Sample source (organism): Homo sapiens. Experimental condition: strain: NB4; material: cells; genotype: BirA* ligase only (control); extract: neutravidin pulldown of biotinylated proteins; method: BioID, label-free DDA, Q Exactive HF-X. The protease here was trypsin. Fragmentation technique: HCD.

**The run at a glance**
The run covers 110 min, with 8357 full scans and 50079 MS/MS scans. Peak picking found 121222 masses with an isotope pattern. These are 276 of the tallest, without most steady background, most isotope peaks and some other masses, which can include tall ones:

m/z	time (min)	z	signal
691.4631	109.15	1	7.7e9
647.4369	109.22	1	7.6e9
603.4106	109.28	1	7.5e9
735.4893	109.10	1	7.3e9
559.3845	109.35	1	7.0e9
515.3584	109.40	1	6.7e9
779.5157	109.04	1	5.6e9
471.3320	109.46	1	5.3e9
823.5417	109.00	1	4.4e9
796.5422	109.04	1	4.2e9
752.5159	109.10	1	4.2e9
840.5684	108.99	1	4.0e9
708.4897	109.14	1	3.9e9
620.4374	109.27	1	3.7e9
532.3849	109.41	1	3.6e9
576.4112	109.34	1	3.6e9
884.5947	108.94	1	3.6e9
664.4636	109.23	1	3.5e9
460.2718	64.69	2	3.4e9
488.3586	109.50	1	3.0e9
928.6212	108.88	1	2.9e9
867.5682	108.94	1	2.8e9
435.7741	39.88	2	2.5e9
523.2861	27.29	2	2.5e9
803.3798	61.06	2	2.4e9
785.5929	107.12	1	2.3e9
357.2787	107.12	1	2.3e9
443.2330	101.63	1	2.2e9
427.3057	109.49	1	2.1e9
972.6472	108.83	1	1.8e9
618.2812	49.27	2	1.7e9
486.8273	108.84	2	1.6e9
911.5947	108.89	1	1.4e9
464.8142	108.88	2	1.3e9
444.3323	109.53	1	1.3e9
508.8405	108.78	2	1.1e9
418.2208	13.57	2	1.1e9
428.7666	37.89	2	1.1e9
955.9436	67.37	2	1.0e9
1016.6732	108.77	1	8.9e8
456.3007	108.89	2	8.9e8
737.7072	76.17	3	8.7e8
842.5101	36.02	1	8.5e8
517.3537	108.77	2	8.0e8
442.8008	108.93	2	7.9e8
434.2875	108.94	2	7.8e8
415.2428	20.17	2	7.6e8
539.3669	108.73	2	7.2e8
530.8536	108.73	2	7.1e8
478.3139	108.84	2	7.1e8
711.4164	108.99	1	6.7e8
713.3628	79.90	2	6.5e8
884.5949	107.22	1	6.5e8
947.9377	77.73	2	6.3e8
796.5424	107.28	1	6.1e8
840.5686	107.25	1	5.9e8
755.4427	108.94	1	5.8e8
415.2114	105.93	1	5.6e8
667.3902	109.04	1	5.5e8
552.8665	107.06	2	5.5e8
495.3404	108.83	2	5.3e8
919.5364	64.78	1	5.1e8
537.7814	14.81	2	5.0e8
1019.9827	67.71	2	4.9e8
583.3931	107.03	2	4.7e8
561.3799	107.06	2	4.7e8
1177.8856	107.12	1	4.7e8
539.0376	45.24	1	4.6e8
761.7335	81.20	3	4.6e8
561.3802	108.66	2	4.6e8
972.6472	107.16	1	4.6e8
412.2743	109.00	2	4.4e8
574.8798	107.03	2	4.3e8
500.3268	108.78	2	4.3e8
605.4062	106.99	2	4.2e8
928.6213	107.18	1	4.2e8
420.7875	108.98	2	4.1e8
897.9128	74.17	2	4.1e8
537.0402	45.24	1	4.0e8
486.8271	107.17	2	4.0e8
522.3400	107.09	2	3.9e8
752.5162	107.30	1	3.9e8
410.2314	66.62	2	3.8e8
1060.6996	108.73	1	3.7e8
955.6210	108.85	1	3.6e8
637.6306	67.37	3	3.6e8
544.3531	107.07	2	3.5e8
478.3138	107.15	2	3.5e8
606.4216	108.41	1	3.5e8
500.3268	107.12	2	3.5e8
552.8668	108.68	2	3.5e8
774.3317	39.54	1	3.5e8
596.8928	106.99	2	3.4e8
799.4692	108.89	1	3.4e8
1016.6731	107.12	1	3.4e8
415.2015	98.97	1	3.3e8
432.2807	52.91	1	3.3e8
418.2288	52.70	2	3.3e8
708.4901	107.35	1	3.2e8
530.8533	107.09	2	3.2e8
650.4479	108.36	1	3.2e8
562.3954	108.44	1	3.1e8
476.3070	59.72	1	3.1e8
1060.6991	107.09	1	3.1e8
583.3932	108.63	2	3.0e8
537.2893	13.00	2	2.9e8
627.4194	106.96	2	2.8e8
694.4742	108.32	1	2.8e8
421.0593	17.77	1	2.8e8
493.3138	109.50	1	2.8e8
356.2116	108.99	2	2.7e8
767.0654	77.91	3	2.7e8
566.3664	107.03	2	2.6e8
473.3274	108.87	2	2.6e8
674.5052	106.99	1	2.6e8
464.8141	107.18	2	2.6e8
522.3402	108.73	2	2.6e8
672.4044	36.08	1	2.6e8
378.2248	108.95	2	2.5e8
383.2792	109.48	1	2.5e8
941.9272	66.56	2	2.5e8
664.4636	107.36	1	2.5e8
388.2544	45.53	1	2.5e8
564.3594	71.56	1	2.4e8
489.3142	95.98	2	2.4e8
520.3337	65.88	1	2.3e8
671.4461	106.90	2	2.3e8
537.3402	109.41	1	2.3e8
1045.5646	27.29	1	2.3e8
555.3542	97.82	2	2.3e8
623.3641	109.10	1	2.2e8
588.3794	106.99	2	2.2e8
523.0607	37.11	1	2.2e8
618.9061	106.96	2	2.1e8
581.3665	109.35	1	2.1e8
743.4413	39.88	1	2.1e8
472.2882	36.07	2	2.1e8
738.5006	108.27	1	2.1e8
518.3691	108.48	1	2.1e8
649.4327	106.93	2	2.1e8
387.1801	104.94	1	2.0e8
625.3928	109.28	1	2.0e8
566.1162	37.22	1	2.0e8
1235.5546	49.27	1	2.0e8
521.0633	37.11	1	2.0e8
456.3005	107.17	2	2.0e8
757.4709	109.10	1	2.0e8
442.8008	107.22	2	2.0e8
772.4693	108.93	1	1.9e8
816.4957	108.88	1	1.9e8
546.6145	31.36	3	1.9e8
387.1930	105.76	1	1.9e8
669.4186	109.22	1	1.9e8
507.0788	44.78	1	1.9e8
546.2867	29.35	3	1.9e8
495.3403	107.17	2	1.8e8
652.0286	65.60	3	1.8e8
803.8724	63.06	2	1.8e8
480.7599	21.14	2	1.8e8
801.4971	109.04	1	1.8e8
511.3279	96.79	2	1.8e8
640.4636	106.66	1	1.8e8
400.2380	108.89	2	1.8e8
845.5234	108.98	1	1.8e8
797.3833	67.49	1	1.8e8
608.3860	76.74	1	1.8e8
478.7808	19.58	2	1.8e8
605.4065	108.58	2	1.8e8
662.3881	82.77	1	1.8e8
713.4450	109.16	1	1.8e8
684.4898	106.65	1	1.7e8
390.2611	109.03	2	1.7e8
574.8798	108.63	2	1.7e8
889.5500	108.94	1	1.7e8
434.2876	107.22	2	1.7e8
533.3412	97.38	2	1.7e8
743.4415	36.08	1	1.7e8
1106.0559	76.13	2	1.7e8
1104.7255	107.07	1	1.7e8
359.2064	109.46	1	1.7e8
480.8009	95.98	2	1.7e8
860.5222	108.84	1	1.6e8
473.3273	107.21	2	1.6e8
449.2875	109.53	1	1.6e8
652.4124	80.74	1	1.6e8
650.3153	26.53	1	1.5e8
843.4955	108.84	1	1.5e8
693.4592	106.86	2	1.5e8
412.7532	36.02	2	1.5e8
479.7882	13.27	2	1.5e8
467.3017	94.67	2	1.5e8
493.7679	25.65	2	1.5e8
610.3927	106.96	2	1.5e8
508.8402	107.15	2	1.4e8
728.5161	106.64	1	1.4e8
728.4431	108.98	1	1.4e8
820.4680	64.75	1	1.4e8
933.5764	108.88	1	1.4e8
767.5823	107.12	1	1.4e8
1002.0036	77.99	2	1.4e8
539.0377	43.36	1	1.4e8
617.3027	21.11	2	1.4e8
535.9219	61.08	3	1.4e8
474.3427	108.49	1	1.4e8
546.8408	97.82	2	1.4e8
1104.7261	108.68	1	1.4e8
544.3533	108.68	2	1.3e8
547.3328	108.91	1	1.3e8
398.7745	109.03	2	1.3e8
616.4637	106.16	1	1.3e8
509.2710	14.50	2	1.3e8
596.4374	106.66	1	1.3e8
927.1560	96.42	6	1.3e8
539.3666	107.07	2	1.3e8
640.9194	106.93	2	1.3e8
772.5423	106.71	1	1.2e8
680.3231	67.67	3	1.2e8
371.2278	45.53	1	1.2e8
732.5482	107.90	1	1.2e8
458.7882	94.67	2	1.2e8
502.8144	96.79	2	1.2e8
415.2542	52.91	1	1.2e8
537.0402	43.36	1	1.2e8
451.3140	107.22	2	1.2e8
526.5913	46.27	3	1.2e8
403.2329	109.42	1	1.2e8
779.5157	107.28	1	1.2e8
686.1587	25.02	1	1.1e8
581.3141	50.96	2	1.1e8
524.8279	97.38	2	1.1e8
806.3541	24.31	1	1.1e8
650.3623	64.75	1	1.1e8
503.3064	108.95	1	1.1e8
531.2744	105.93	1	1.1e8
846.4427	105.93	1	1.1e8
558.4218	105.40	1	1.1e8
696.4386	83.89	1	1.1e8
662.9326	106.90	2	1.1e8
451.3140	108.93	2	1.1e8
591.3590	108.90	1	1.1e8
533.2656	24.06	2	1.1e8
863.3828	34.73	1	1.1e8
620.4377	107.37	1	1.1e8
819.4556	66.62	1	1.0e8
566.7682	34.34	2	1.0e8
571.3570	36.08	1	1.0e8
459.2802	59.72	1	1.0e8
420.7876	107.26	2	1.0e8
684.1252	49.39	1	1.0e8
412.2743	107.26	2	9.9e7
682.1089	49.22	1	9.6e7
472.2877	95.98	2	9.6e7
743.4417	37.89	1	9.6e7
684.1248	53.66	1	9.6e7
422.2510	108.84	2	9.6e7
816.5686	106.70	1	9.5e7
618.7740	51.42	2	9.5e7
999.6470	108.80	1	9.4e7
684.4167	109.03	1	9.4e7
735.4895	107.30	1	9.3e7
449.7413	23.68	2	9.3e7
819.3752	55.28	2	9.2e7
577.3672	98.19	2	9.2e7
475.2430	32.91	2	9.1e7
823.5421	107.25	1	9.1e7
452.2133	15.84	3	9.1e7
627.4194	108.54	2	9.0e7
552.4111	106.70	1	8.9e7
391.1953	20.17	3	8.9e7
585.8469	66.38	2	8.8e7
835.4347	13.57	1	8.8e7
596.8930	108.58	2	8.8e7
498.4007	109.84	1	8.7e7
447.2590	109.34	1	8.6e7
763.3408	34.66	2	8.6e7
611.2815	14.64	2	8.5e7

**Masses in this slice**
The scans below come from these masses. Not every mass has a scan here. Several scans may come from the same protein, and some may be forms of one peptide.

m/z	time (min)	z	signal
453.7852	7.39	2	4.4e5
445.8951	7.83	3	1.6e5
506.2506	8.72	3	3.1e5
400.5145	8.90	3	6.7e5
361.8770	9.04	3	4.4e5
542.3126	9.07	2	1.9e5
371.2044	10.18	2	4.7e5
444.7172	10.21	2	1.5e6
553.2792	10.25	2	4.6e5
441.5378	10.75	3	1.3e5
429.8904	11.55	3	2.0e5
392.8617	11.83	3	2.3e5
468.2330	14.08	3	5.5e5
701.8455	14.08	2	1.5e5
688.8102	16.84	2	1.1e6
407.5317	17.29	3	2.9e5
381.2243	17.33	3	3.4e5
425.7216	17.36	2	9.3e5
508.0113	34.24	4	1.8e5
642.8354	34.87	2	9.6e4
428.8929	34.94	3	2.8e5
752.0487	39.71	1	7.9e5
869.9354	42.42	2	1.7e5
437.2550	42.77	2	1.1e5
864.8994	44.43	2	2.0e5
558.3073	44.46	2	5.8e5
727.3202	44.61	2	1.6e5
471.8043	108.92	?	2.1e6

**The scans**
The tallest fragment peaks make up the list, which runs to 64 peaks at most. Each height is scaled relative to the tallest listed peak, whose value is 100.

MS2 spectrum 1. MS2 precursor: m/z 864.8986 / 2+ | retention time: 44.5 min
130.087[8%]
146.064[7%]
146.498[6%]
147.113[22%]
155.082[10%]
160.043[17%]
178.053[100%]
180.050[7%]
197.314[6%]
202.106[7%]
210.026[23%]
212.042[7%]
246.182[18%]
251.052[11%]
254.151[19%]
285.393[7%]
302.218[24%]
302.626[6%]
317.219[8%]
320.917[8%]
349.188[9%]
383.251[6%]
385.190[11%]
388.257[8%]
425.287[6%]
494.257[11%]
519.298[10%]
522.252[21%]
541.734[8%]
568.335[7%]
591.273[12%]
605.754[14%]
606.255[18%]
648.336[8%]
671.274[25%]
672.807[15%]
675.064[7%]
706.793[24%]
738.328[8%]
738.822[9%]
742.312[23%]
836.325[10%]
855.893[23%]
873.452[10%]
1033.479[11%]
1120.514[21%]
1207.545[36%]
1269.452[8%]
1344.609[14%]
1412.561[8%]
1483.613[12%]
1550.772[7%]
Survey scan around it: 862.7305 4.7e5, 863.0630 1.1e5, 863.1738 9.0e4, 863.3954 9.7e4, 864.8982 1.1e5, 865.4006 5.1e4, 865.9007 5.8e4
Labelled peaks: 147.11 [y(1) +K]; 246.18 [y(2) +V]; 317.22 [y(3) +A]; 388.26 [y(4) +A]; 519.30 [y(5) +M]; 648.34 [y(6) +E]; 873.45 [y(8) +PQ]; 1033.48 [y(9) +C(+57.02)]; 1120.51 [y(10) +S]; 1207.55 [y(11) +S]; 1344.61 [y(12) +H]; 672.81 [y(12)^2+]; 738.33 [y(13)^2+ +M]; 155.08 [b(2) +PG]; 254.15 [b(3) +V]; 385.19 [b(4) +M]; 522.25 [b(5) +H]; 605.75 [b(11)^2+]; 671.27 [b(12)^2+ +M]; 706.79 [b(13)^2+ +A]; 1483.61 [b(14) +A]; 742.31 [b(14)^2+]; 130.09 [y(1)-17]; 591.27 [b(6)-18]; 494.26 [a(5)]; 855.89 [p-18^2+]; 606.26 [b(11)^2+ iso1]
Possible sequences:
* PGVMHSSC(+57.02)PQEMAAVK	confident
From: Acyl-protein thioesterase 2 (LYPLA2, O95372)

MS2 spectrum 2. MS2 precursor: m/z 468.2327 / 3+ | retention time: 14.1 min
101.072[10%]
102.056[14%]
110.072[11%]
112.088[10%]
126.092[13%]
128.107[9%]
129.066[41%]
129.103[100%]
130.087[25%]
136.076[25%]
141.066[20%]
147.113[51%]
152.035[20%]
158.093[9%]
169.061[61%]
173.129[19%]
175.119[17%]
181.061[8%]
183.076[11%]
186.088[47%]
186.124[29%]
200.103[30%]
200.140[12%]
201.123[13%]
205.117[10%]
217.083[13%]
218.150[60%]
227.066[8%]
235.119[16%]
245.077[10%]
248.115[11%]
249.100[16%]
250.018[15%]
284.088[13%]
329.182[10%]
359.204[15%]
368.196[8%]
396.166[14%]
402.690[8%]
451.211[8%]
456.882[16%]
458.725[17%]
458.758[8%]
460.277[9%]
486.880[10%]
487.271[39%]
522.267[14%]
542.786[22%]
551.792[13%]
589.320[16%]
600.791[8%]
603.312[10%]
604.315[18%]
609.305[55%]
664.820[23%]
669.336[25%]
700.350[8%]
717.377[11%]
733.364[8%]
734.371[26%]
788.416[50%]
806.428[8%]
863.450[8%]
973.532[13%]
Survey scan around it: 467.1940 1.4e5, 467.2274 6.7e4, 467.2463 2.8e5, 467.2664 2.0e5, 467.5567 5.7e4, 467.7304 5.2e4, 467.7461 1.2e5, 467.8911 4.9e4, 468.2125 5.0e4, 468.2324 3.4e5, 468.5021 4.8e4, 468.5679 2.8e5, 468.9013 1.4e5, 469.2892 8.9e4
Labelled peaks: 147.11 [y(1) +K]; 218.15 [y(2) +A]; 460.28 [y(4) +LE]; 589.32 [y(5) +E]; 717.38 [y(6) +Q]; 788.42 [y(7) +A]; 458.76 [y(8)^2+ +K]; 973.53 [y(9) +G]; 487.27 [y(9)^2+]; 551.79 [y(10)^2+ +E]; 368.20 [y(10)^3+]; 609.31 [y(11)^2+ +D]; 186.09 [b(2) +GQ]; 129.10 [y(1)-18]; 130.09 [y(1)-17]; 200.14 [y(2)-18]; 201.12 [y(2)-17]; 329.18 [y(3)-18]; 700.35 [y(6)-17]; 542.79 [y(10)-18^2+]; 600.79 [y(11)-17^2+]; 664.82 [y(12)-17^2+]; 169.06 [b(2)-17]; 284.09 [b(3)-17]; 158.09 [a(2)]; 186.12 [int. GK]; 200.10 [int. AQ]; 217.08 [int. DE-28]; 227.07 [int. DE-18]; 245.08 [int. DE]; 101.07 [Imm-Q]; 102.06 [Imm-E]
Possible sequences:
* GQDEGKAQELEAK	confident
From: Surfeit locus protein 6 (SURF6, O75683)

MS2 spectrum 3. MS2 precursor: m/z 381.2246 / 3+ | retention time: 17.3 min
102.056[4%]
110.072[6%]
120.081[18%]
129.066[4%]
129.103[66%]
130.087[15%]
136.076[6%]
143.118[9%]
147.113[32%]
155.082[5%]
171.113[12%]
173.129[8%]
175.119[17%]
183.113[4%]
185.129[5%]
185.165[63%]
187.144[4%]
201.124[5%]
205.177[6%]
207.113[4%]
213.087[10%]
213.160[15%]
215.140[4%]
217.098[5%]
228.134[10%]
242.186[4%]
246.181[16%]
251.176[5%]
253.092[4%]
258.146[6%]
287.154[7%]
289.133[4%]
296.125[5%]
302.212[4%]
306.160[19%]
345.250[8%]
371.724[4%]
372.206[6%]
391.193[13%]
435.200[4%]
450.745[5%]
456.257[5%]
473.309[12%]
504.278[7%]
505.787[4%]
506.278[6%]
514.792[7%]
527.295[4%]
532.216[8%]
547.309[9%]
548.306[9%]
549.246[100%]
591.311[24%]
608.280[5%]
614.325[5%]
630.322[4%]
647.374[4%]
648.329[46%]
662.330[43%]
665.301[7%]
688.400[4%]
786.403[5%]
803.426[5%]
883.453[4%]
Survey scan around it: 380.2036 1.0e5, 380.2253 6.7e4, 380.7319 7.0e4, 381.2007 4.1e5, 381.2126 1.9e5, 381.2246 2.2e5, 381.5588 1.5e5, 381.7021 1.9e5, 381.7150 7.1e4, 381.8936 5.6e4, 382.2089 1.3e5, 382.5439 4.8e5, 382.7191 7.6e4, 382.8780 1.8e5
Labelled peaks: 147.11 [y(1) +K]; 246.18 [y(2) +V]; 345.25 [y(3) +V]; 173.13 [y(3)^2+]; 473.31 [y(5) +GA]; 688.40 [y(7) +TN]; 803.43 [y(8) +D]; 450.75 [y(9)^2+ +P]; 514.79 [y(10)^2+ +K]; 242.19 [b(2) +IK]; 129.10 [y(1)-18]; 130.09 [y(1)-17]; 786.40 [y(8)-17]; 883.45 [y(9)-17]; 505.79 [y(10)-18^2+]; 506.28 [y(10)-17^2+]
Possible sequences:
* IKPDTNGAVVK	confident
From: ATP-dependent RNA helicase DDX19B (DDX19B, Q9UMR2)
Probably co-isolated: LGSLSER (2+), giving 171.11 [b(2)]; 175.12 [y(1)]; 258.15 [b(3)]; 391.19 [y(3)]; 504.28 [y(4)]; 591.31 [y(5)]; 648.33 [y(6)]

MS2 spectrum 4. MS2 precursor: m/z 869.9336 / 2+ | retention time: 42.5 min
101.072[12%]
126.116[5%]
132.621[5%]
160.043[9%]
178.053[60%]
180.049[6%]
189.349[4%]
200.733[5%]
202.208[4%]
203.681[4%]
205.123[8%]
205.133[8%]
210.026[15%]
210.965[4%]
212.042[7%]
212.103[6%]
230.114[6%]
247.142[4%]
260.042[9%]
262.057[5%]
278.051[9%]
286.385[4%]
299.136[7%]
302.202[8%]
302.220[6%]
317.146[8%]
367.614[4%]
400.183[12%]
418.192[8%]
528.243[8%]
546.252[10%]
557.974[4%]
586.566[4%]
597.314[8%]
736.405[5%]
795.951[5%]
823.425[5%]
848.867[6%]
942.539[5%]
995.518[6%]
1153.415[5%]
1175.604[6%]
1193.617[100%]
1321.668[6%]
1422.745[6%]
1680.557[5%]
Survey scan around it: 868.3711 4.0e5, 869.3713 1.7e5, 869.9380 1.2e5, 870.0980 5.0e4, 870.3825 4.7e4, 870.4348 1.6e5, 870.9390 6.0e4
Labelled peaks: 736.41 [y(6)]; 823.43 [y(7) +S]; 995.52 [y(9) +AT]; 1193.62 [y(11) +PT]; 597.31 [y(11)^2+]; 1321.67 [y(12) +Q]; 1422.75 [y(13) +T]; 317.15 [b(3) +TSQ]; 418.19 [b(4) +T]; 546.25 [b(5) +Q]; 1175.60 [y(11)-18]; 299.14 [b(3)-18]; 400.18 [b(4)-18]; 528.24 [b(5)-18]; 212.10 [int. QT-18]; 230.11 [int. QT]; 101.07 [Imm-Q]
Possible sequences:
* TSQTQPTATSPLTSYR	fairly confident
From: RAS protein activator like-3 (RASAL3, Q86YV0)

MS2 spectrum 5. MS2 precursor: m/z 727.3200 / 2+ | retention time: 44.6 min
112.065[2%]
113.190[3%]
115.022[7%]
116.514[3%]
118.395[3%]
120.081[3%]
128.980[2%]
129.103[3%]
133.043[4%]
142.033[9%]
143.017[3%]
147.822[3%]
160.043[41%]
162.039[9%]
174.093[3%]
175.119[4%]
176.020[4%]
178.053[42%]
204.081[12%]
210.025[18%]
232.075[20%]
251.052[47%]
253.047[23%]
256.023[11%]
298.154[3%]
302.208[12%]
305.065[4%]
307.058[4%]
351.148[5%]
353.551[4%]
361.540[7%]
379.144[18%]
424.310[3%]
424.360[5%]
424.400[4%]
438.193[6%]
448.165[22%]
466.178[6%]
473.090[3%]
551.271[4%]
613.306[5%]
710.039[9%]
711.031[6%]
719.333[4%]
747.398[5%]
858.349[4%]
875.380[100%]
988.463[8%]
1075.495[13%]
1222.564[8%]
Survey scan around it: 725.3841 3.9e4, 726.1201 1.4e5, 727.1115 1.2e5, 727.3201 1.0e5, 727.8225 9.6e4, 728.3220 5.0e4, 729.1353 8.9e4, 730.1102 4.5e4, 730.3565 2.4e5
Labelled peaks: 175.12 [y(1) +R]; 875.38 [y(8)]; 438.19 [y(8)^2+]; 988.46 [y(9) +I]; 1075.50 [y(10) +S]; 1222.56 [y(11) +F]; 232.08 [b(2) +C(+57.02)A]; 379.14 [b(3) +F]; 466.18 [b(4) +S]; 858.35 [y(8)-17]; 448.17 [b(4)-18]; 133.04 [a(1)]; 204.08 [a(2)]; 351.15 [a(3)]; 120.08 [Imm-F]
Possible sequences:
* C(+57.02)AFSIPNNC(+57.02)SGAR	fairly confident
From: Serine/threonine-protein kinase D2 (PRKD2, Q9BZL6)

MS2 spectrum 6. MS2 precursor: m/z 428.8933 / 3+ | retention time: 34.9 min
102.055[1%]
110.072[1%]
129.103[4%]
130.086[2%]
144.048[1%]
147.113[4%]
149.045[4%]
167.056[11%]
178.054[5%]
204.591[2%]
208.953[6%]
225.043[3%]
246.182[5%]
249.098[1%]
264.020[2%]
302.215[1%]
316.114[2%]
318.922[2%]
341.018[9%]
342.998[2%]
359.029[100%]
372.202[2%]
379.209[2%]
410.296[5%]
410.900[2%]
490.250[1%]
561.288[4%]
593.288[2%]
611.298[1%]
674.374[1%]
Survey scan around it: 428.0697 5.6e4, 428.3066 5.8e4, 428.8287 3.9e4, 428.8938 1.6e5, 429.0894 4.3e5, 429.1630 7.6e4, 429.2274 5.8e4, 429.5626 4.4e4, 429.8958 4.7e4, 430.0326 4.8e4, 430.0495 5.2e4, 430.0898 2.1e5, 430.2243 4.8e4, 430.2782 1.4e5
Labelled peaks: 147.11 [y(1) +K]; 246.18 [y(2) +V]; 490.25 [y(4) +ED]; 561.29 [y(5) +A]; 674.37 [y(6) +L]; 379.21 [b(3) +LQH]; 611.30 [b(5) +MT]; 129.10 [y(1)-18]; 130.09 [y(1)-17]; 593.29 [b(5)-18]; 102.06 [Imm-E]; 110.07 [Imm-H]
Possible sequences:
* LQHMTLAEDVK	fairly confident
From: N-acylneuraminate-9-phosphatase (NANP, Q8TBE9)

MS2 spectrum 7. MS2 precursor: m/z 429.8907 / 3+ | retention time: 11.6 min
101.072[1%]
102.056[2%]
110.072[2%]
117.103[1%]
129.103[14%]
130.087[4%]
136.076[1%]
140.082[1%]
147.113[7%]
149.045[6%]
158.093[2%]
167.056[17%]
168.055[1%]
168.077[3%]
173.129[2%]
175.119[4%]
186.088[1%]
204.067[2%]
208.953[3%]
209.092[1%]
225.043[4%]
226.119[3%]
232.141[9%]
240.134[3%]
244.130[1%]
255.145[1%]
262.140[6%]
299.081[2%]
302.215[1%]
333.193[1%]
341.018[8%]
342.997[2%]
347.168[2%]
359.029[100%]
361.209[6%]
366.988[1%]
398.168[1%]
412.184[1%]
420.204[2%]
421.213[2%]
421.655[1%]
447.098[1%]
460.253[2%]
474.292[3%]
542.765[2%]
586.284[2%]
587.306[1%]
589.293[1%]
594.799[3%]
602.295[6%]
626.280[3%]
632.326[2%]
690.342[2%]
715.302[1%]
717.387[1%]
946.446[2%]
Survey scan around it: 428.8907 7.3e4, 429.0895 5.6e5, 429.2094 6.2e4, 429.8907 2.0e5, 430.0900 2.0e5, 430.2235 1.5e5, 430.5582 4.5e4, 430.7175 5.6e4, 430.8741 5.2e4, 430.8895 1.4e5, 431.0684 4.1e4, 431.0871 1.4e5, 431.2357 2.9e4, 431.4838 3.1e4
Labelled peaks: 147.11 [y(1) +K]; 262.14 [y(2) +D]; 361.21 [y(3) +V]; 474.29 [y(4) +I]; 717.39 [y(6) +NE]; 946.45 [y(8) +DN]; 594.80 [y(10)^2+ +NK]; 129.10 [y(1)-18]; 130.09 [y(1)-17]; 244.13 [y(2)-18]; 586.28 [y(10)-17^2+]; 102.06 [Imm-E]
Possible sequences:
* VNKDNNEIVDK	fairly confident
From: Active breakpoint cluster region-related protein (ABR, Q12979)

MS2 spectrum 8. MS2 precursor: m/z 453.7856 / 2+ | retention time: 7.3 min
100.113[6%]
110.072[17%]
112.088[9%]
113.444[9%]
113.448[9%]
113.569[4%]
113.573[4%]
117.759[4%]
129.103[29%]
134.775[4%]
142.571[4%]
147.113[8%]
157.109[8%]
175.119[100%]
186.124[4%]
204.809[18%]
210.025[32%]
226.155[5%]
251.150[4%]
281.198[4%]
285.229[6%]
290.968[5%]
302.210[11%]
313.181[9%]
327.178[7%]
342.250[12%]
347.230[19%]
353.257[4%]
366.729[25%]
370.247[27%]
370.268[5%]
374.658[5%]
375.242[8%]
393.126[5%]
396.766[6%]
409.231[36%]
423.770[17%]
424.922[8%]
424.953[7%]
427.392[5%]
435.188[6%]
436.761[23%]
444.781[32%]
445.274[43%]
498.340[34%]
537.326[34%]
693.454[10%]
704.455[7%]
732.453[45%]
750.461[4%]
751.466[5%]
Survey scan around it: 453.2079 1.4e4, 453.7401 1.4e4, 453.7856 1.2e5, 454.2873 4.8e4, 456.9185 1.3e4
Labelled peaks: no assignments
Possible sequences: no reliable match

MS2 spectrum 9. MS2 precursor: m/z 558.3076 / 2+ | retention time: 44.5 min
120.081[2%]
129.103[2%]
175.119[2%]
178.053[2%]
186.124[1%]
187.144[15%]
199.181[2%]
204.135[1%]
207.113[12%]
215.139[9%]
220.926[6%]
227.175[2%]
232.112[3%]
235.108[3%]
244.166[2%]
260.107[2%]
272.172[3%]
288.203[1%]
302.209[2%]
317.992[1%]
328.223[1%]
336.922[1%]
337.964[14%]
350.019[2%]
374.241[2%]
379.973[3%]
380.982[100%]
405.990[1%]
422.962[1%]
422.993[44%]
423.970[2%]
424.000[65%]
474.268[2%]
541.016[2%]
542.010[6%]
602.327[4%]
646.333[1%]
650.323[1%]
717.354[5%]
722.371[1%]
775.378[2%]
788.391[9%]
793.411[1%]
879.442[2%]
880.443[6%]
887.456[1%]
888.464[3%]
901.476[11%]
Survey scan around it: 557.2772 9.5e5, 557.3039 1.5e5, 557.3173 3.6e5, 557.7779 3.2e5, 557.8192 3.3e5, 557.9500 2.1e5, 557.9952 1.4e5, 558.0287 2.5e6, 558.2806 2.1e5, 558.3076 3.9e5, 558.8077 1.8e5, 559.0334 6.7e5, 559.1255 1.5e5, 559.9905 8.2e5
Labelled peaks: 175.12 [y(1) +R]; 288.20 [y(2) +I]; 474.27 [y(4) +GE]; 602.33 [y(5) +Q]; 717.35 [y(6) +D]; 788.39 [y(7) +A]; 901.48 [y(8) +L]; 215.14 [b(2) +TL]; 328.22 [b(3) +L]; 187.14 [a(2)]
Possible sequences:
* TLLADQGEIR	confident
From: Metastasis-associated protein MTA2 (MTA2, O94776)

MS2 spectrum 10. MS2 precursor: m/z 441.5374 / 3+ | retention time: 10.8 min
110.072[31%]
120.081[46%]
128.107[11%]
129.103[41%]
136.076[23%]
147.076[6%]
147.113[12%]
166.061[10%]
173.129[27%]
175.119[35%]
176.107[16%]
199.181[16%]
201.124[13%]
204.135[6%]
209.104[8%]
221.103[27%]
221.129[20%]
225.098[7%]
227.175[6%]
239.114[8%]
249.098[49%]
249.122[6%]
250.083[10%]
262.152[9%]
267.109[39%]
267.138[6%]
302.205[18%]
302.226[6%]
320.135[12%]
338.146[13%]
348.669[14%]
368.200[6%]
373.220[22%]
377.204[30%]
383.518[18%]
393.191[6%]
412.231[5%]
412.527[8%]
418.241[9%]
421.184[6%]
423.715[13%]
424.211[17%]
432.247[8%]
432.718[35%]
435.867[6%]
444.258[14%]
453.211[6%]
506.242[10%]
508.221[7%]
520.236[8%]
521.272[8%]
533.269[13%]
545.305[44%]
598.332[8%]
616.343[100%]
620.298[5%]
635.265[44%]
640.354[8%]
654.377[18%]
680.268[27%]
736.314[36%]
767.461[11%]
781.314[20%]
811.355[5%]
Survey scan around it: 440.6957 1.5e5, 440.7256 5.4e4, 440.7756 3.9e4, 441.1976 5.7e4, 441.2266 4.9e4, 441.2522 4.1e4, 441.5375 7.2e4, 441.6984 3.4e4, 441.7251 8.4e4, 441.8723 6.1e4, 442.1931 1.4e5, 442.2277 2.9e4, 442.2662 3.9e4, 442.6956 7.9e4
Labelled peaks: 175.12 [y(1) +R]; 418.24 [y(3) +KD]; 533.27 [y(4) +D]; 267.14 [y(4)^2+]; 348.67 [y(5)^2+ +Y]; 811.36 [y(6) +D]; 506.24 [y(8)^2+ +SL]; 383.52 [y(9)^3+ +H]; 412.53 [y(10)^3+ +S]; 147.08 [a(2)]; 435.87 [p-17^3+]; 110.07 [Imm-H]; 136.08 [Imm-Y]
Possible sequences:
* SSHSLDYDKDR	fairly confident
From: Protein TASOR (TASOR, Q9UK61)

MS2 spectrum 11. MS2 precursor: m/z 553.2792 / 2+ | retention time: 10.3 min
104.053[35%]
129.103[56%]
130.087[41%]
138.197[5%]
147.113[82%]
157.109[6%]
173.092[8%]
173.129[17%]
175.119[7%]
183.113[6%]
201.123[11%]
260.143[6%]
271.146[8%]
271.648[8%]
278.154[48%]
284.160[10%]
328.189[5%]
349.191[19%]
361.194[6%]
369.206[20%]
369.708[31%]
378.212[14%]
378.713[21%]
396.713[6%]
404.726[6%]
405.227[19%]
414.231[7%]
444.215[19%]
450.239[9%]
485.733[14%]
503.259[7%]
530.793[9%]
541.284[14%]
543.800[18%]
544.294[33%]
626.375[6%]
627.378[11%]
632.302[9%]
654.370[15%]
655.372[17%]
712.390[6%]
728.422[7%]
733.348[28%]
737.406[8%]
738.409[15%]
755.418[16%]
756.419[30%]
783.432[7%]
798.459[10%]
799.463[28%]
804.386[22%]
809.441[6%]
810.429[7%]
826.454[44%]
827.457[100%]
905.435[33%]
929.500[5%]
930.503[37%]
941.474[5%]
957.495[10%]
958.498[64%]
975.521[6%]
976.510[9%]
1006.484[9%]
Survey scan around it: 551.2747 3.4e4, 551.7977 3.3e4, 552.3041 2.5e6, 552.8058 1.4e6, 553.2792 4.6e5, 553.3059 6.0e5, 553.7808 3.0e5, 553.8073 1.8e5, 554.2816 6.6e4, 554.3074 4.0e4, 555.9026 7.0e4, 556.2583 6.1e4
Labelled peaks: 175.12 [y(1) +R]; 503.26 [y(4) +QAE]; 632.30 [y(5) +E]; 733.35 [y(6) +T]; 804.39 [y(7) +A]; 905.44 [y(8) +T]; 1006.48 [y(9) +T]; 201.12 [b(2) +VT]; 157.11 [y(1)-18]; 444.22 [y(8)-18^2+]; 183.11 [b(2)-18]; 284.16 [b(3)-18]; 173.13 [a(2)]
Possible sequences:
* VTTATEQAER	fairly confident
From: Protein numb homolog (NUMB, P49757)
Probably co-isolated: RQQQLTAMK (2+), giving 147.11 [y(1)]; 278.15 [y(2)]; 349.19 [y(3)]; 450.24 [y(4)]; 541.28 [b(4)]; 654.37 [b(5)]; 755.42 [b(6)]; 826.45 [b(7)]; 957.50 [b(8)]

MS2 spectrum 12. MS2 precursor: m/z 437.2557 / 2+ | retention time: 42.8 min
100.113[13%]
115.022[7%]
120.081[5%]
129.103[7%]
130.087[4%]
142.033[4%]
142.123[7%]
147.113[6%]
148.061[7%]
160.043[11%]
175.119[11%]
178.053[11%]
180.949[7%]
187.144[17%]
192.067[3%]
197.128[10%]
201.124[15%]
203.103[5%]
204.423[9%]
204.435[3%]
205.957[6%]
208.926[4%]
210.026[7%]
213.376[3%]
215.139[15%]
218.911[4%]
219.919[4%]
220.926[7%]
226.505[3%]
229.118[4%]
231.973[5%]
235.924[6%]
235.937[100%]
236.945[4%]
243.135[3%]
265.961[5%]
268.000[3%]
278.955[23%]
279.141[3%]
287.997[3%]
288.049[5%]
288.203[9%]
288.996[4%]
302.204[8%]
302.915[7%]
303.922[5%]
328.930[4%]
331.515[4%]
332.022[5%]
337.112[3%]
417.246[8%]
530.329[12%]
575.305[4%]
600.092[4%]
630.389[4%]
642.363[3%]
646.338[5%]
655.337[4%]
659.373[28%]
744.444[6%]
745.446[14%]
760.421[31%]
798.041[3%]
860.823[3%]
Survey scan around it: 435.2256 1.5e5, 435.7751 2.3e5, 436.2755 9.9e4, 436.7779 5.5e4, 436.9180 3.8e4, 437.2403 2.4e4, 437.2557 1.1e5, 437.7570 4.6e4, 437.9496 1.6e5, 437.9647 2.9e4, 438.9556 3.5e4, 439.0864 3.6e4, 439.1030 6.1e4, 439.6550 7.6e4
Labelled peaks: 175.12 [y(1) +R]; 288.20 [y(2) +L]; 417.25 [y(3) +E]; 530.33 [y(4) +I]; 659.37 [y(5) +E]; 760.42 [y(6) +T]; 215.14 [b(2) +IT]; 197.13 [b(2)-18]; 187.14 [a(2)]
Possible sequences:
* ITEIELR	confident
From: Cleavage and polyadenylation specificity factor subunit 2 (CPSF2, Q9P2I0)

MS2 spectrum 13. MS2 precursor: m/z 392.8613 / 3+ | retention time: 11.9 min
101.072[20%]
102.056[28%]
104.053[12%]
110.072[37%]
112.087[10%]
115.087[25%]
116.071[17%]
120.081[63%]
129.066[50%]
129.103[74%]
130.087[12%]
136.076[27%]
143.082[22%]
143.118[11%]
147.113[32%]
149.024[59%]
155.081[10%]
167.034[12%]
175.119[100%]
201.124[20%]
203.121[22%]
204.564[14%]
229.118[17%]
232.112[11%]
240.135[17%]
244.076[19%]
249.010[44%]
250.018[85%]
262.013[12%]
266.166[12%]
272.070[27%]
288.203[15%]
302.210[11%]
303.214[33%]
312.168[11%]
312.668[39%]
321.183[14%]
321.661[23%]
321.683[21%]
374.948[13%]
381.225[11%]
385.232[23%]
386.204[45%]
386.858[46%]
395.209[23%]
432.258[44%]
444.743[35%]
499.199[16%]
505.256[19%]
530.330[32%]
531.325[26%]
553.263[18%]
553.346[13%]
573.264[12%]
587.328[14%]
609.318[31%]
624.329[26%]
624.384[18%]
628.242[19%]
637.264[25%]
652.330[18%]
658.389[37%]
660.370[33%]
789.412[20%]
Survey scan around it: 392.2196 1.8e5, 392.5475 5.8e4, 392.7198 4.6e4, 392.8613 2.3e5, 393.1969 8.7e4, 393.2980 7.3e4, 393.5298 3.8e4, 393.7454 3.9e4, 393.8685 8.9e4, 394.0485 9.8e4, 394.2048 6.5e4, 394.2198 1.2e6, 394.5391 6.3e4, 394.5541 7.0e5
Labelled peaks: 175.12 [y(1) +R]; 303.21 [y(2) +K]; 432.26 [y(3) +E]; 531.33 [y(4) +V]; 266.17 [y(4)^2+]; 660.37 [y(5) +E]; 789.41 [y(6) +E]; 395.21 [y(6)^2+]; 444.74 [y(7)^2+ +V]; 321.68 [y(5)-18^2+]; 386.20 [y(6)-18^2+]; 272.07 [b(2)-17]; 499.20 [b(4)-18]; 628.24 [b(5)-18]; 101.07 [a(1)]; 386.86 [p-18^3+]; 102.06 [Imm-E]; 112.09 [Imm-R-17]
Possible sequences:
* QC(+57.02)VEEVEKR	confident
From: Active breakpoint cluster region-related protein (ABR, Q12979)

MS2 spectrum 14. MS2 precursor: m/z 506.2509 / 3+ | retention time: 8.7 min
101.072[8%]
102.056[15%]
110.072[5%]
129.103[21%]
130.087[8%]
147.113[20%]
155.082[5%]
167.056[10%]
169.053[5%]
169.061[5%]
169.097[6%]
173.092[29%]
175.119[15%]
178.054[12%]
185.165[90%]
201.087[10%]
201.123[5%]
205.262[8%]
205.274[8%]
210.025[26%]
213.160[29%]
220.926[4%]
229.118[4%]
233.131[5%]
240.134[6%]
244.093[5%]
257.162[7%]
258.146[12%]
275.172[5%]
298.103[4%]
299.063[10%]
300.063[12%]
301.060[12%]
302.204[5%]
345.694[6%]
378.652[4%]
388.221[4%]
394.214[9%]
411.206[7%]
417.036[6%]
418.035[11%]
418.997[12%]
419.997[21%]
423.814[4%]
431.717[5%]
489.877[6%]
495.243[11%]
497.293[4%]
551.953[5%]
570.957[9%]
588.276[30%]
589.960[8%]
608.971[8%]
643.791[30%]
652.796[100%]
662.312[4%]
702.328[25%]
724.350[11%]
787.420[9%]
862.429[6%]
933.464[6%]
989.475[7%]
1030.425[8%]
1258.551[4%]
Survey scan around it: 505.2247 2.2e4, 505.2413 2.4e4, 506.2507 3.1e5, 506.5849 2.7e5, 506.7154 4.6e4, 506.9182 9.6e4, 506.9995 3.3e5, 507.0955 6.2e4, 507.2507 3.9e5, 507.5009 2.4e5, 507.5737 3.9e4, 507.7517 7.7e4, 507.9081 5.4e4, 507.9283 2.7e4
Labelled peaks: 147.11 [y(1) +K]; 275.17 [y(2) +Q]; 787.42 [y(6)]; 394.21 [y(6)^2+]; 989.48 [y(8) +SD]; 495.24 [y(8)^2+]; 588.28 [y(10)^2+ +GE]; 652.80 [y(11)^2+ +E]; 702.33 [y(12)^2+ +V]; 213.16 [b(2) +LV]; 129.10 [y(1)-18]; 130.09 [y(1)-17]; 257.16 [y(2)-18]; 258.15 [y(2)-17]; 643.79 [y(11)-18^2+]; 185.17 [a(2)]; 201.12 [int. VE-28]; 229.12 [int. VE]; 101.07 [Imm-Q]; 102.06 [Imm-E]
Possible sequences:
* LVEGESDNRNQQK	confident
From: Metastasis-associated protein MTA2 (MTA2, O94776)

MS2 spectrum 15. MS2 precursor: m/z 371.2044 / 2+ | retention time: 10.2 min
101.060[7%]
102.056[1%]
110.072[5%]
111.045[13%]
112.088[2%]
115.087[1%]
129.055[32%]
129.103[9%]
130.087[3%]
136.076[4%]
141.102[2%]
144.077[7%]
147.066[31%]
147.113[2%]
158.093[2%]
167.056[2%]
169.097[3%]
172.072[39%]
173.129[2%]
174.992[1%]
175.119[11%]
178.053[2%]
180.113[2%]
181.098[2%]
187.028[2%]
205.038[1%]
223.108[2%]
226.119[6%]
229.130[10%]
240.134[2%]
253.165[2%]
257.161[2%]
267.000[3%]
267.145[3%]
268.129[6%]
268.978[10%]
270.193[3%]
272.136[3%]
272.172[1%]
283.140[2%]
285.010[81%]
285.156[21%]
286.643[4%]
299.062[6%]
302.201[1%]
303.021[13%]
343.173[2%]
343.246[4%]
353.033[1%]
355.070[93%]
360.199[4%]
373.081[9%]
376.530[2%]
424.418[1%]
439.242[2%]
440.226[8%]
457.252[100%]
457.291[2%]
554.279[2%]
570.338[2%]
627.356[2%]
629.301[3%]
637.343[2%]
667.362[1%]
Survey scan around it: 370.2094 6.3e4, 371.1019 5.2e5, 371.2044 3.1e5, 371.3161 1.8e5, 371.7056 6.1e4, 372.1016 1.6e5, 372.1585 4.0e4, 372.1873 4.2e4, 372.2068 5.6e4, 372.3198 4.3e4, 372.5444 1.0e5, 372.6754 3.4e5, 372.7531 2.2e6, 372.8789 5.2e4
Labelled peaks: 175.12 [y(1) +R]; 360.20 [y(3) +AN]; 457.25 [y(4) +P]; 229.13 [y(4)^2+]; 570.34 [y(5) +I]; 627.36 [y(6) +G]; 172.07 [b(2) +NG]; 285.16 [b(3) +I]; 158.09 [y(1)-17]; 272.14 [y(2)-17]; 343.17 [y(3)-17]; 439.24 [y(4)-18]; 440.23 [y(4)-17]; 267.15 [b(3)-18]; 268.13 [b(3)-17]; 144.08 [a(2)]; 257.16 [a(3)]; 283.14 [int. PAN]; 112.09 [Imm-R-17]
Possible sequences:
* NGIPANR	fairly confident
From: Acyl-protein thioesterase 2 (LYPLA2, O95372)

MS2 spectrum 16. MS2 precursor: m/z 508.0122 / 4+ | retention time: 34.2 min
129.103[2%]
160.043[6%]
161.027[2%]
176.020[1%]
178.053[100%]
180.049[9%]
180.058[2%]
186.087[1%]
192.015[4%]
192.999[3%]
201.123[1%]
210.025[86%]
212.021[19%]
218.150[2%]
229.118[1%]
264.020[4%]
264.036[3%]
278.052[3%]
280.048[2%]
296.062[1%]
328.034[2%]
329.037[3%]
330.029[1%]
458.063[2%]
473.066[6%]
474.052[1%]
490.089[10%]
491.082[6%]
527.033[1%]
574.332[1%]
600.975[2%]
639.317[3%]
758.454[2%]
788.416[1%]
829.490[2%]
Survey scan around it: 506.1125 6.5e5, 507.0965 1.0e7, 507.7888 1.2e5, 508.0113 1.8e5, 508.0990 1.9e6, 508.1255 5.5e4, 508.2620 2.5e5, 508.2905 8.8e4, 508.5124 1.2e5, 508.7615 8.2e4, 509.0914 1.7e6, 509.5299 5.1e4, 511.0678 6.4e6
Labelled peaks: 218.15 [y(2) +AK]; 788.42 [y(7)]; 600.98 [y(16)^3+]; 639.32 [y(17)^3+ +D]; 229.12 [b(2) +LD]; 129.10 [y(1)-18]; 201.12 [a(2)]
Possible sequences:
* LDELRGQDEGKAQELEAK	tentative
From: Surfeit locus protein 6 (SURF6, O75683), if the peptide is right

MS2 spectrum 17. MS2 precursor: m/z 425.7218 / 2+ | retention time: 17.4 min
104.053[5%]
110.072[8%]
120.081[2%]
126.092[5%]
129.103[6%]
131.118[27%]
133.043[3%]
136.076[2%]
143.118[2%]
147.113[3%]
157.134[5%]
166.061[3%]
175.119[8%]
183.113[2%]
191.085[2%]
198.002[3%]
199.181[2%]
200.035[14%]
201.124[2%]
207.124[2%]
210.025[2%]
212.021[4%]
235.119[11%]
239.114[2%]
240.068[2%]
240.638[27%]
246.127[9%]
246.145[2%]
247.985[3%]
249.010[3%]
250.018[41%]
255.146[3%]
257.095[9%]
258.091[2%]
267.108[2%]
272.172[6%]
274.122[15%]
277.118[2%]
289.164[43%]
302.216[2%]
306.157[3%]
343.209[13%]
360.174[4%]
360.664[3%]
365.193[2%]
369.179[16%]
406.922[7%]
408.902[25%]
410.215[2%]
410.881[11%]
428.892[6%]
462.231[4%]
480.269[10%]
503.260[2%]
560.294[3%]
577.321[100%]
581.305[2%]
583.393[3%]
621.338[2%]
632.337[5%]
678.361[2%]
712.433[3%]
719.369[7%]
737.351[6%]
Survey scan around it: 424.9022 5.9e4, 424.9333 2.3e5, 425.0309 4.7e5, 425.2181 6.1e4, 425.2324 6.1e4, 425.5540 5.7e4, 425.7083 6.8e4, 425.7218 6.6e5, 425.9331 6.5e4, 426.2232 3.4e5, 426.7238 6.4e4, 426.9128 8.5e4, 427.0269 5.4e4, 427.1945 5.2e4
Labelled peaks: 175.12 [y(1) +R]; 272.17 [y(2) +P]; 343.21 [y(3) +A]; 480.27 [y(4) +H]; 240.64 [y(4)^2+]; 577.32 [y(5) +P]; 289.16 [y(5)^2+]; 737.35 [y(6) +C(+57.02)]; 369.18 [y(6)^2+]; 274.12 [b(2) +IC(+57.02)]; 255.15 [y(2)-17]; 560.29 [y(5)-17]; 360.66 [y(6)-17^2+]; 246.13 [a(2)]; 207.12 [int. PH-28]; 235.12 [int. PH]; 258.09 [int. C(+57.02)P]; 306.16 [int. PHA]; 110.07 [Imm-H]; 133.04 [Imm-C(cam)]
Possible sequences:
* IC(+57.02)PHAPR	confident
From: Acyl-protein thioesterase 2 (LYPLA2, O95372)

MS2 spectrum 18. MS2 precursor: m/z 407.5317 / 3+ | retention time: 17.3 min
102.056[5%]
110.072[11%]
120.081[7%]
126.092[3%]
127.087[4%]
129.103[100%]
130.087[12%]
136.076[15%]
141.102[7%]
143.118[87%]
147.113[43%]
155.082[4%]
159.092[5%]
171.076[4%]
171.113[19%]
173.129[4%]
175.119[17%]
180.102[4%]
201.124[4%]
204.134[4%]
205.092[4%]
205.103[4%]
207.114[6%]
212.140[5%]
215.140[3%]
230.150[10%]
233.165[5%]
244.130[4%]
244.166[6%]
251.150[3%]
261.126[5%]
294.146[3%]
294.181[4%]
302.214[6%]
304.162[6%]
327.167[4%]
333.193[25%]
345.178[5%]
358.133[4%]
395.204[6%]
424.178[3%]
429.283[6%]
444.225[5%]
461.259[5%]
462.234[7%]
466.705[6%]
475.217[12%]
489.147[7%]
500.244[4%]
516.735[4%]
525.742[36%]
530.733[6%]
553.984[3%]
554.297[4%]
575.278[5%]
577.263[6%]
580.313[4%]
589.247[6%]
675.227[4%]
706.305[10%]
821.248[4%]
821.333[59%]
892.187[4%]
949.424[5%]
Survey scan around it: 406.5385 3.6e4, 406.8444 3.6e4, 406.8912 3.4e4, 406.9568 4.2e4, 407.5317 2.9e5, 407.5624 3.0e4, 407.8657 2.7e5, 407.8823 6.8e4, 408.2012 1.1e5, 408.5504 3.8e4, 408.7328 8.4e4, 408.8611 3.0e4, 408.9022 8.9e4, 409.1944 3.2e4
Labelled peaks: 147.11 [y(1) +K]; 333.19 [y(2) +W]; 462.23 [y(3) +E]; 577.26 [y(4) +D]; 706.31 [y(5) +E]; 821.33 [y(6) +D]; 949.42 [y(7) +K]; 475.22 [y(7)^2+]; 525.74 [y(8)^2+ +T]; 575.28 [y(9)^2+ +V]; 171.11 [b(2) +AV]; 129.10 [y(1)-18]; 130.09 [y(1)-17]; 444.23 [y(3)-18]; 466.71 [y(7)-17^2+]; 516.74 [y(8)-18^2+]; 143.12 [a(2)]; 244.17 [a(3)]; 173.13 [int. VT-28]; 201.12 [int. VT]; 212.14 [int. TK-18]; 230.15 [int. TK]; 244.13 [int. KD]; 327.17 [int. TKD-18]; 345.18 [int. TKD]; 489.15 [int. DEDE]; 102.06 [Imm-E]; 159.09 [Imm-W]
Possible sequences:
* AVTKDEDEWK	confident
From: Protein CDV3 homolog (CDV3, Q9UKY7)

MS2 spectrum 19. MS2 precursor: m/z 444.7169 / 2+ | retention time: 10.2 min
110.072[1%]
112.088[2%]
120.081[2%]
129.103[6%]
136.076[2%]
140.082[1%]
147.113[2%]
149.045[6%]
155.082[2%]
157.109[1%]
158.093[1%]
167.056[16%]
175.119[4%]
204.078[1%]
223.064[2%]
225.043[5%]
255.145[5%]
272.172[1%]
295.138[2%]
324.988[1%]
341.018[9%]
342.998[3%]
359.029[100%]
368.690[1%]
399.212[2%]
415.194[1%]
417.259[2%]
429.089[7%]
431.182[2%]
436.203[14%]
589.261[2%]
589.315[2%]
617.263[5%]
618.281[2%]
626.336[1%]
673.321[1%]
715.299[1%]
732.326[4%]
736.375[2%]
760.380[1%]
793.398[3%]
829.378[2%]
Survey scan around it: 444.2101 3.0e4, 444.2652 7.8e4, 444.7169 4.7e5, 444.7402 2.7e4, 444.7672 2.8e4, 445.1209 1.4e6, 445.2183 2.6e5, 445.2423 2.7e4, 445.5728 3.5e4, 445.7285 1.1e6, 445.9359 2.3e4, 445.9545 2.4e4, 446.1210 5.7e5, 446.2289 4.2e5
Labelled peaks: 175.12 [y(1) +R]; 272.17 [y(2) +P]; 618.28 [y(4) +C(+57.02)W]; 732.33 [y(6) +GG]; 431.18 [b(4)]; 617.26 [b(5) +W]; 157.11 [y(1)-18]; 158.09 [y(1)-17]; 255.15 [y(2)-17]; 715.30 [y(6)-17]; 436.20 [p-17^2+]; 112.09 [Imm-R-17]
Possible sequences:
* RGGC(+57.02)WPR	fairly confident
From: Mitochondrial inner membrane m-AAA protease component AFG3L2 (AFG3L2, Q9Y4W6)

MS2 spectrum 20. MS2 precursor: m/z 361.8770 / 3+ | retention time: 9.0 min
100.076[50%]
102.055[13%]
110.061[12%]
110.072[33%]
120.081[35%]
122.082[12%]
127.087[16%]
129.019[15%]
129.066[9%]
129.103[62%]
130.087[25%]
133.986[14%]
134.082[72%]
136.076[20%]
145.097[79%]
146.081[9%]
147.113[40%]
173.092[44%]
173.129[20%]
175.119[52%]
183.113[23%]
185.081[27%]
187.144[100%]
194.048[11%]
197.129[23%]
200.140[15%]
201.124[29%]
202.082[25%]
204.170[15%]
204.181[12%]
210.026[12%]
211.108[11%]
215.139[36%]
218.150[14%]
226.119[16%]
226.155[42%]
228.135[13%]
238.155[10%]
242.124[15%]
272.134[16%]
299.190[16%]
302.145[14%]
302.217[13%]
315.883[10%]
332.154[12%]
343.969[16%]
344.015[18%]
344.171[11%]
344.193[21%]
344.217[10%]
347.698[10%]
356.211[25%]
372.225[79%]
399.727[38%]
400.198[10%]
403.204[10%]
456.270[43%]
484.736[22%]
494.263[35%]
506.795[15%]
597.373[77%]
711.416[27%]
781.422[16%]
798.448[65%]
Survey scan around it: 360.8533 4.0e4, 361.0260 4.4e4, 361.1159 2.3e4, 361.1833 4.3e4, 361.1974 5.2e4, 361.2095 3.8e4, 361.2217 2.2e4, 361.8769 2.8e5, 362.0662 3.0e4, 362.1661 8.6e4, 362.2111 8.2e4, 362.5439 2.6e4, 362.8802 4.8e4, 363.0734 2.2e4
Labelled peaks: 147.11 [y(1) +K]; 372.23 [y(3) +PQ]; 597.37 [y(5) +PK]; 299.19 [y(5)^2+]; 711.42 [y(6) +N]; 356.21 [y(6)^2+]; 798.45 [y(7) +S]; 399.73 [y(7)^2+]; 456.27 [y(8)^2+ +L]; 506.80 [y(9)^2+ +T]; 173.09 [b(2) +AT]; 129.10 [y(1)-18]; 130.09 [y(1)-17]; 781.42 [y(7)-17]; 347.70 [b(7)-18^2+]; 145.10 [a(2)]
Possible sequences:
* ATLSNPKPQK	confident
From: Chromosome alignment-maintaining phosphoprotein 1 (CHAMP1, Q96JM3)

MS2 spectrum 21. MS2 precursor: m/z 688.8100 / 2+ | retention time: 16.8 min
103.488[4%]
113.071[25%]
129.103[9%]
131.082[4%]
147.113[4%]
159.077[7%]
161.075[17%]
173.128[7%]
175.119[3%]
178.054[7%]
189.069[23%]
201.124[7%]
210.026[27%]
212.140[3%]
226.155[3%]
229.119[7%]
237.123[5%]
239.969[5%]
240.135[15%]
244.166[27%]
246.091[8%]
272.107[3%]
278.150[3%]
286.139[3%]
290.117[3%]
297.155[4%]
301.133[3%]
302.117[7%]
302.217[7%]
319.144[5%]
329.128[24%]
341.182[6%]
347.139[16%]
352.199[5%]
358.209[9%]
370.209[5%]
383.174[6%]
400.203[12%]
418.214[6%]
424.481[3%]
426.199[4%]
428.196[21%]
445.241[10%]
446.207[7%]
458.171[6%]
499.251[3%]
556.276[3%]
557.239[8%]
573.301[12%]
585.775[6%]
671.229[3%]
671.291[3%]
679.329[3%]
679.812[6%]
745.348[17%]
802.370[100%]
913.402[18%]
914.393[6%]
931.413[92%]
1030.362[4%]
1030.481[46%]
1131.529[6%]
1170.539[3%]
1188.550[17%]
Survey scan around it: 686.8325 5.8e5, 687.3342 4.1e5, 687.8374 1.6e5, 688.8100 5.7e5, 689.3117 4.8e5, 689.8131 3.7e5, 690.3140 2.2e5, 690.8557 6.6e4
Labelled peaks: 147.11 [y(1) +K]; 244.17 [y(2) +P]; 358.21 [y(3) +N]; 445.24 [y(4) +S]; 573.30 [y(5) +Q]; 745.35 [y(7) +GD]; 802.37 [y(8) +G]; 931.41 [y(9) +E]; 1030.48 [y(10) +V]; 1131.53 [y(11) +T]; 1188.55 [y(12) +G]; 189.07 [b(2) +GM]; 246.09 [b(3) +G]; 347.14 [b(4) +T]; 446.21 [b(5) +V]; 129.10 [y(1)-18]; 226.16 [y(2)-18]; 341.18 [y(3)-17]; 556.28 [y(5)-17]; 913.40 [y(9)-18]; 914.39 [y(9)-17]; 1170.54 [y(12)-18]; 585.78 [y(12)-18^2+]; 329.13 [b(4)-18]; 428.20 [b(5)-18]; 557.24 [b(6)-18]; 161.08 [a(2)]; 319.14 [a(4)]; 418.21 [a(5)]; 131.08 [int. GT-28]; 159.08 [int. GT]; 173.13 [int. TV-28]; 201.12 [int. TV]; 229.12 [int. VE]; 272.11 [int. MGT-18]; 286.14 [int. VEG]; 290.12 [int. MGT]
Possible sequences:
* GMGTVEGGDQSNPK	confident
From: Treacle protein (TCOF1, Q13428)

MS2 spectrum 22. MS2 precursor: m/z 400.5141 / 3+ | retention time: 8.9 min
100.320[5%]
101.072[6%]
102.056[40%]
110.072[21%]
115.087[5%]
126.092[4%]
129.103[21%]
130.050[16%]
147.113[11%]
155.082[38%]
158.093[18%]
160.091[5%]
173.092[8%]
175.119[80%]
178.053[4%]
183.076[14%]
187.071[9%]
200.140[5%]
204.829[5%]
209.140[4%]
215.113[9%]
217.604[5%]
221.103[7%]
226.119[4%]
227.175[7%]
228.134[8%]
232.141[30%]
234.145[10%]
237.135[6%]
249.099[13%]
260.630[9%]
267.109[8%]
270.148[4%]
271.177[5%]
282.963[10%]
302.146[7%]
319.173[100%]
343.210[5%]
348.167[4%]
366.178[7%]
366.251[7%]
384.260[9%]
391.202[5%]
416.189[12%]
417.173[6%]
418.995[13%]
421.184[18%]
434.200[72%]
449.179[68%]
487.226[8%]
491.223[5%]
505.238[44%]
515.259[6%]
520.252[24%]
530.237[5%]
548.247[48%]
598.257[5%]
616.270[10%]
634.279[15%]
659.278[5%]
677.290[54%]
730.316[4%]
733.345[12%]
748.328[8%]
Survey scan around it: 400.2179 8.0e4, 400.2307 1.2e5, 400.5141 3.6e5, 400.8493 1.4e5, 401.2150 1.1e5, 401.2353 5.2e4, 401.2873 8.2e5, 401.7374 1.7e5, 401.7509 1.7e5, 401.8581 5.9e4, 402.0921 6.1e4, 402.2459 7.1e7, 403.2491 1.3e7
Labelled peaks: 175.12 [y(1) +R]; 232.14 [y(2) +G]; 319.17 [y(3) +S]; 160.09 [y(3)^2+]; 434.20 [y(4) +D]; 217.60 [y(4)^2+]; 505.24 [y(5) +A]; 634.28 [y(6) +E]; 733.35 [y(7) +V]; 158.09 [y(1)-17]; 215.11 [y(2)-17]; 302.15 [y(3)-17]; 416.19 [y(4)-18]; 417.17 [y(4)-17]; 487.23 [y(5)-18]; 616.27 [y(6)-18]; 491.22 [y(9)-18^2+]; 183.08 [b(2)-18]; 449.18 [b(4)-18]; 548.25 [b(5)-18]; 677.29 [b(6)-18]; 748.33 [b(7)-18]; 102.06 [a(1)]; 173.09 [a(2)]; 187.07 [int. AD]; 209.14 [int. HV-28]; 237.14 [int. HV]; 249.10 [int. EH-18]; 267.11 [int. EH]; 348.17 [int. EHV-18]; 366.18 [int. EHV]; 110.07 [Imm-H]
Possible sequences:
* EAEHVEADSGR	confident

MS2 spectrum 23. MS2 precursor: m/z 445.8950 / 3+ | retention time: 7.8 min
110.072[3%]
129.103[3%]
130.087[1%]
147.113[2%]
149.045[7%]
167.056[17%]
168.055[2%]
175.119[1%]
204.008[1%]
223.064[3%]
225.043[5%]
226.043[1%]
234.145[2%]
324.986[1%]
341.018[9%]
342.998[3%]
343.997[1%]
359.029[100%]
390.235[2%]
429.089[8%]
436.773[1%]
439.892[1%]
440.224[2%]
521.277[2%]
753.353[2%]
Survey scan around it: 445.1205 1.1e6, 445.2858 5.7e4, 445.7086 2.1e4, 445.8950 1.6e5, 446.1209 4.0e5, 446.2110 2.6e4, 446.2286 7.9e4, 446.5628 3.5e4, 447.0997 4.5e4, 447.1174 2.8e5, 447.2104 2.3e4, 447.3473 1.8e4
Labelled peaks: 147.11 [y(1) +K]; 234.15 [y(2) +S]; 390.24 [y(4) +GV]; 521.28 [y(5) +M]; 129.10 [y(1)-18]; 130.09 [y(1)-17]; 439.89 [p-18^3+]; 440.22 [p-17^3+]
Possible sequences:
* RKEENGTMGVSK	fairly confident
From: THO complex subunit 2 (THOC2, Q8NI27)

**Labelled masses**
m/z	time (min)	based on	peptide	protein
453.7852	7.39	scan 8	not assigned	-
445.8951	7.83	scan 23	RKEENGTMGVSK	THOC2
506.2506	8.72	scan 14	LVEGESDNRNQQK	MTA2
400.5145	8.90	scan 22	EAEHVEADSGR	-
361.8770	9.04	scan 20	ATLSNPKPQK	CHAMP1
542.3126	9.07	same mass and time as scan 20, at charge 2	ATLSNPKPQK	CHAMP1
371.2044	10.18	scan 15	NGIPANR	LYPLA2
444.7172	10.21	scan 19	RGGC(+57.02)WPR	AFG3L2
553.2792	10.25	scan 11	VTTATEQAER	NUMB
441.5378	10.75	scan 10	SSHSLDYDKDR	TASOR
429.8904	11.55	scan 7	VNKDNNEIVDK	ABR
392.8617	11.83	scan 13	QC(+57.02)VEEVEKR	ABR
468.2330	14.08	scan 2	GQDEGKAQELEAK	SURF6
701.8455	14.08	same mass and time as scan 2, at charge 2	GQDEGKAQELEAK	SURF6
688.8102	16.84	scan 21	GMGTVEGGDQSNPK	TCOF1
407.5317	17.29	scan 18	AVTKDEDEWK	CDV3
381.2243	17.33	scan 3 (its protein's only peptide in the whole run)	IKPDTNGAVVK	DDX19B (rests on one peptide)
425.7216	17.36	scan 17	IC(+57.02)PHAPR	LYPLA2
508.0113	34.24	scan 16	LDELRGQDEGKAQELEAK (uncertain)	SURF6, if the peptide is right
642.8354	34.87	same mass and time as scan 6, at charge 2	LQHMTLAEDVK	NANP
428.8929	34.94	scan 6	LQHMTLAEDVK	NANP
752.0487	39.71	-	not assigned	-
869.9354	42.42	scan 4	TSQTQPTATSPLTSYR	RASAL3
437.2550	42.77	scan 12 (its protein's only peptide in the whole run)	ITEIELR	CPSF2 (rests on one peptide)
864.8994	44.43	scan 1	PGVMHSSC(+57.02)PQEMAAVK	LYPLA2
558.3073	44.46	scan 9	TLLADQGEIR	MTA2
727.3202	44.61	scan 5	C(+57.02)AFSIPNNC(+57.02)SGAR	PRKD2
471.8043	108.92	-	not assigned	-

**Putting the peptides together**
- Scans 1, 15 and 17: 3 peptides of Acyl-protein thioesterase 2 (LYPLA2, O95372). These scans cover residues 55-61, 109-115 and 206-221 of its 231 residues.
- Scans 7 and 13: 2 peptides of Active breakpoint cluster region-related protein (ABR, Q12979). These scans cover residues 579-589 and 666-674 of its 859 residues.
- Scans 9 and 14: 2 peptides of Metastasis-associated protein MTA2 (MTA2, O94776). These scans cover residues 139-148 and 161-173 of its 668 residues.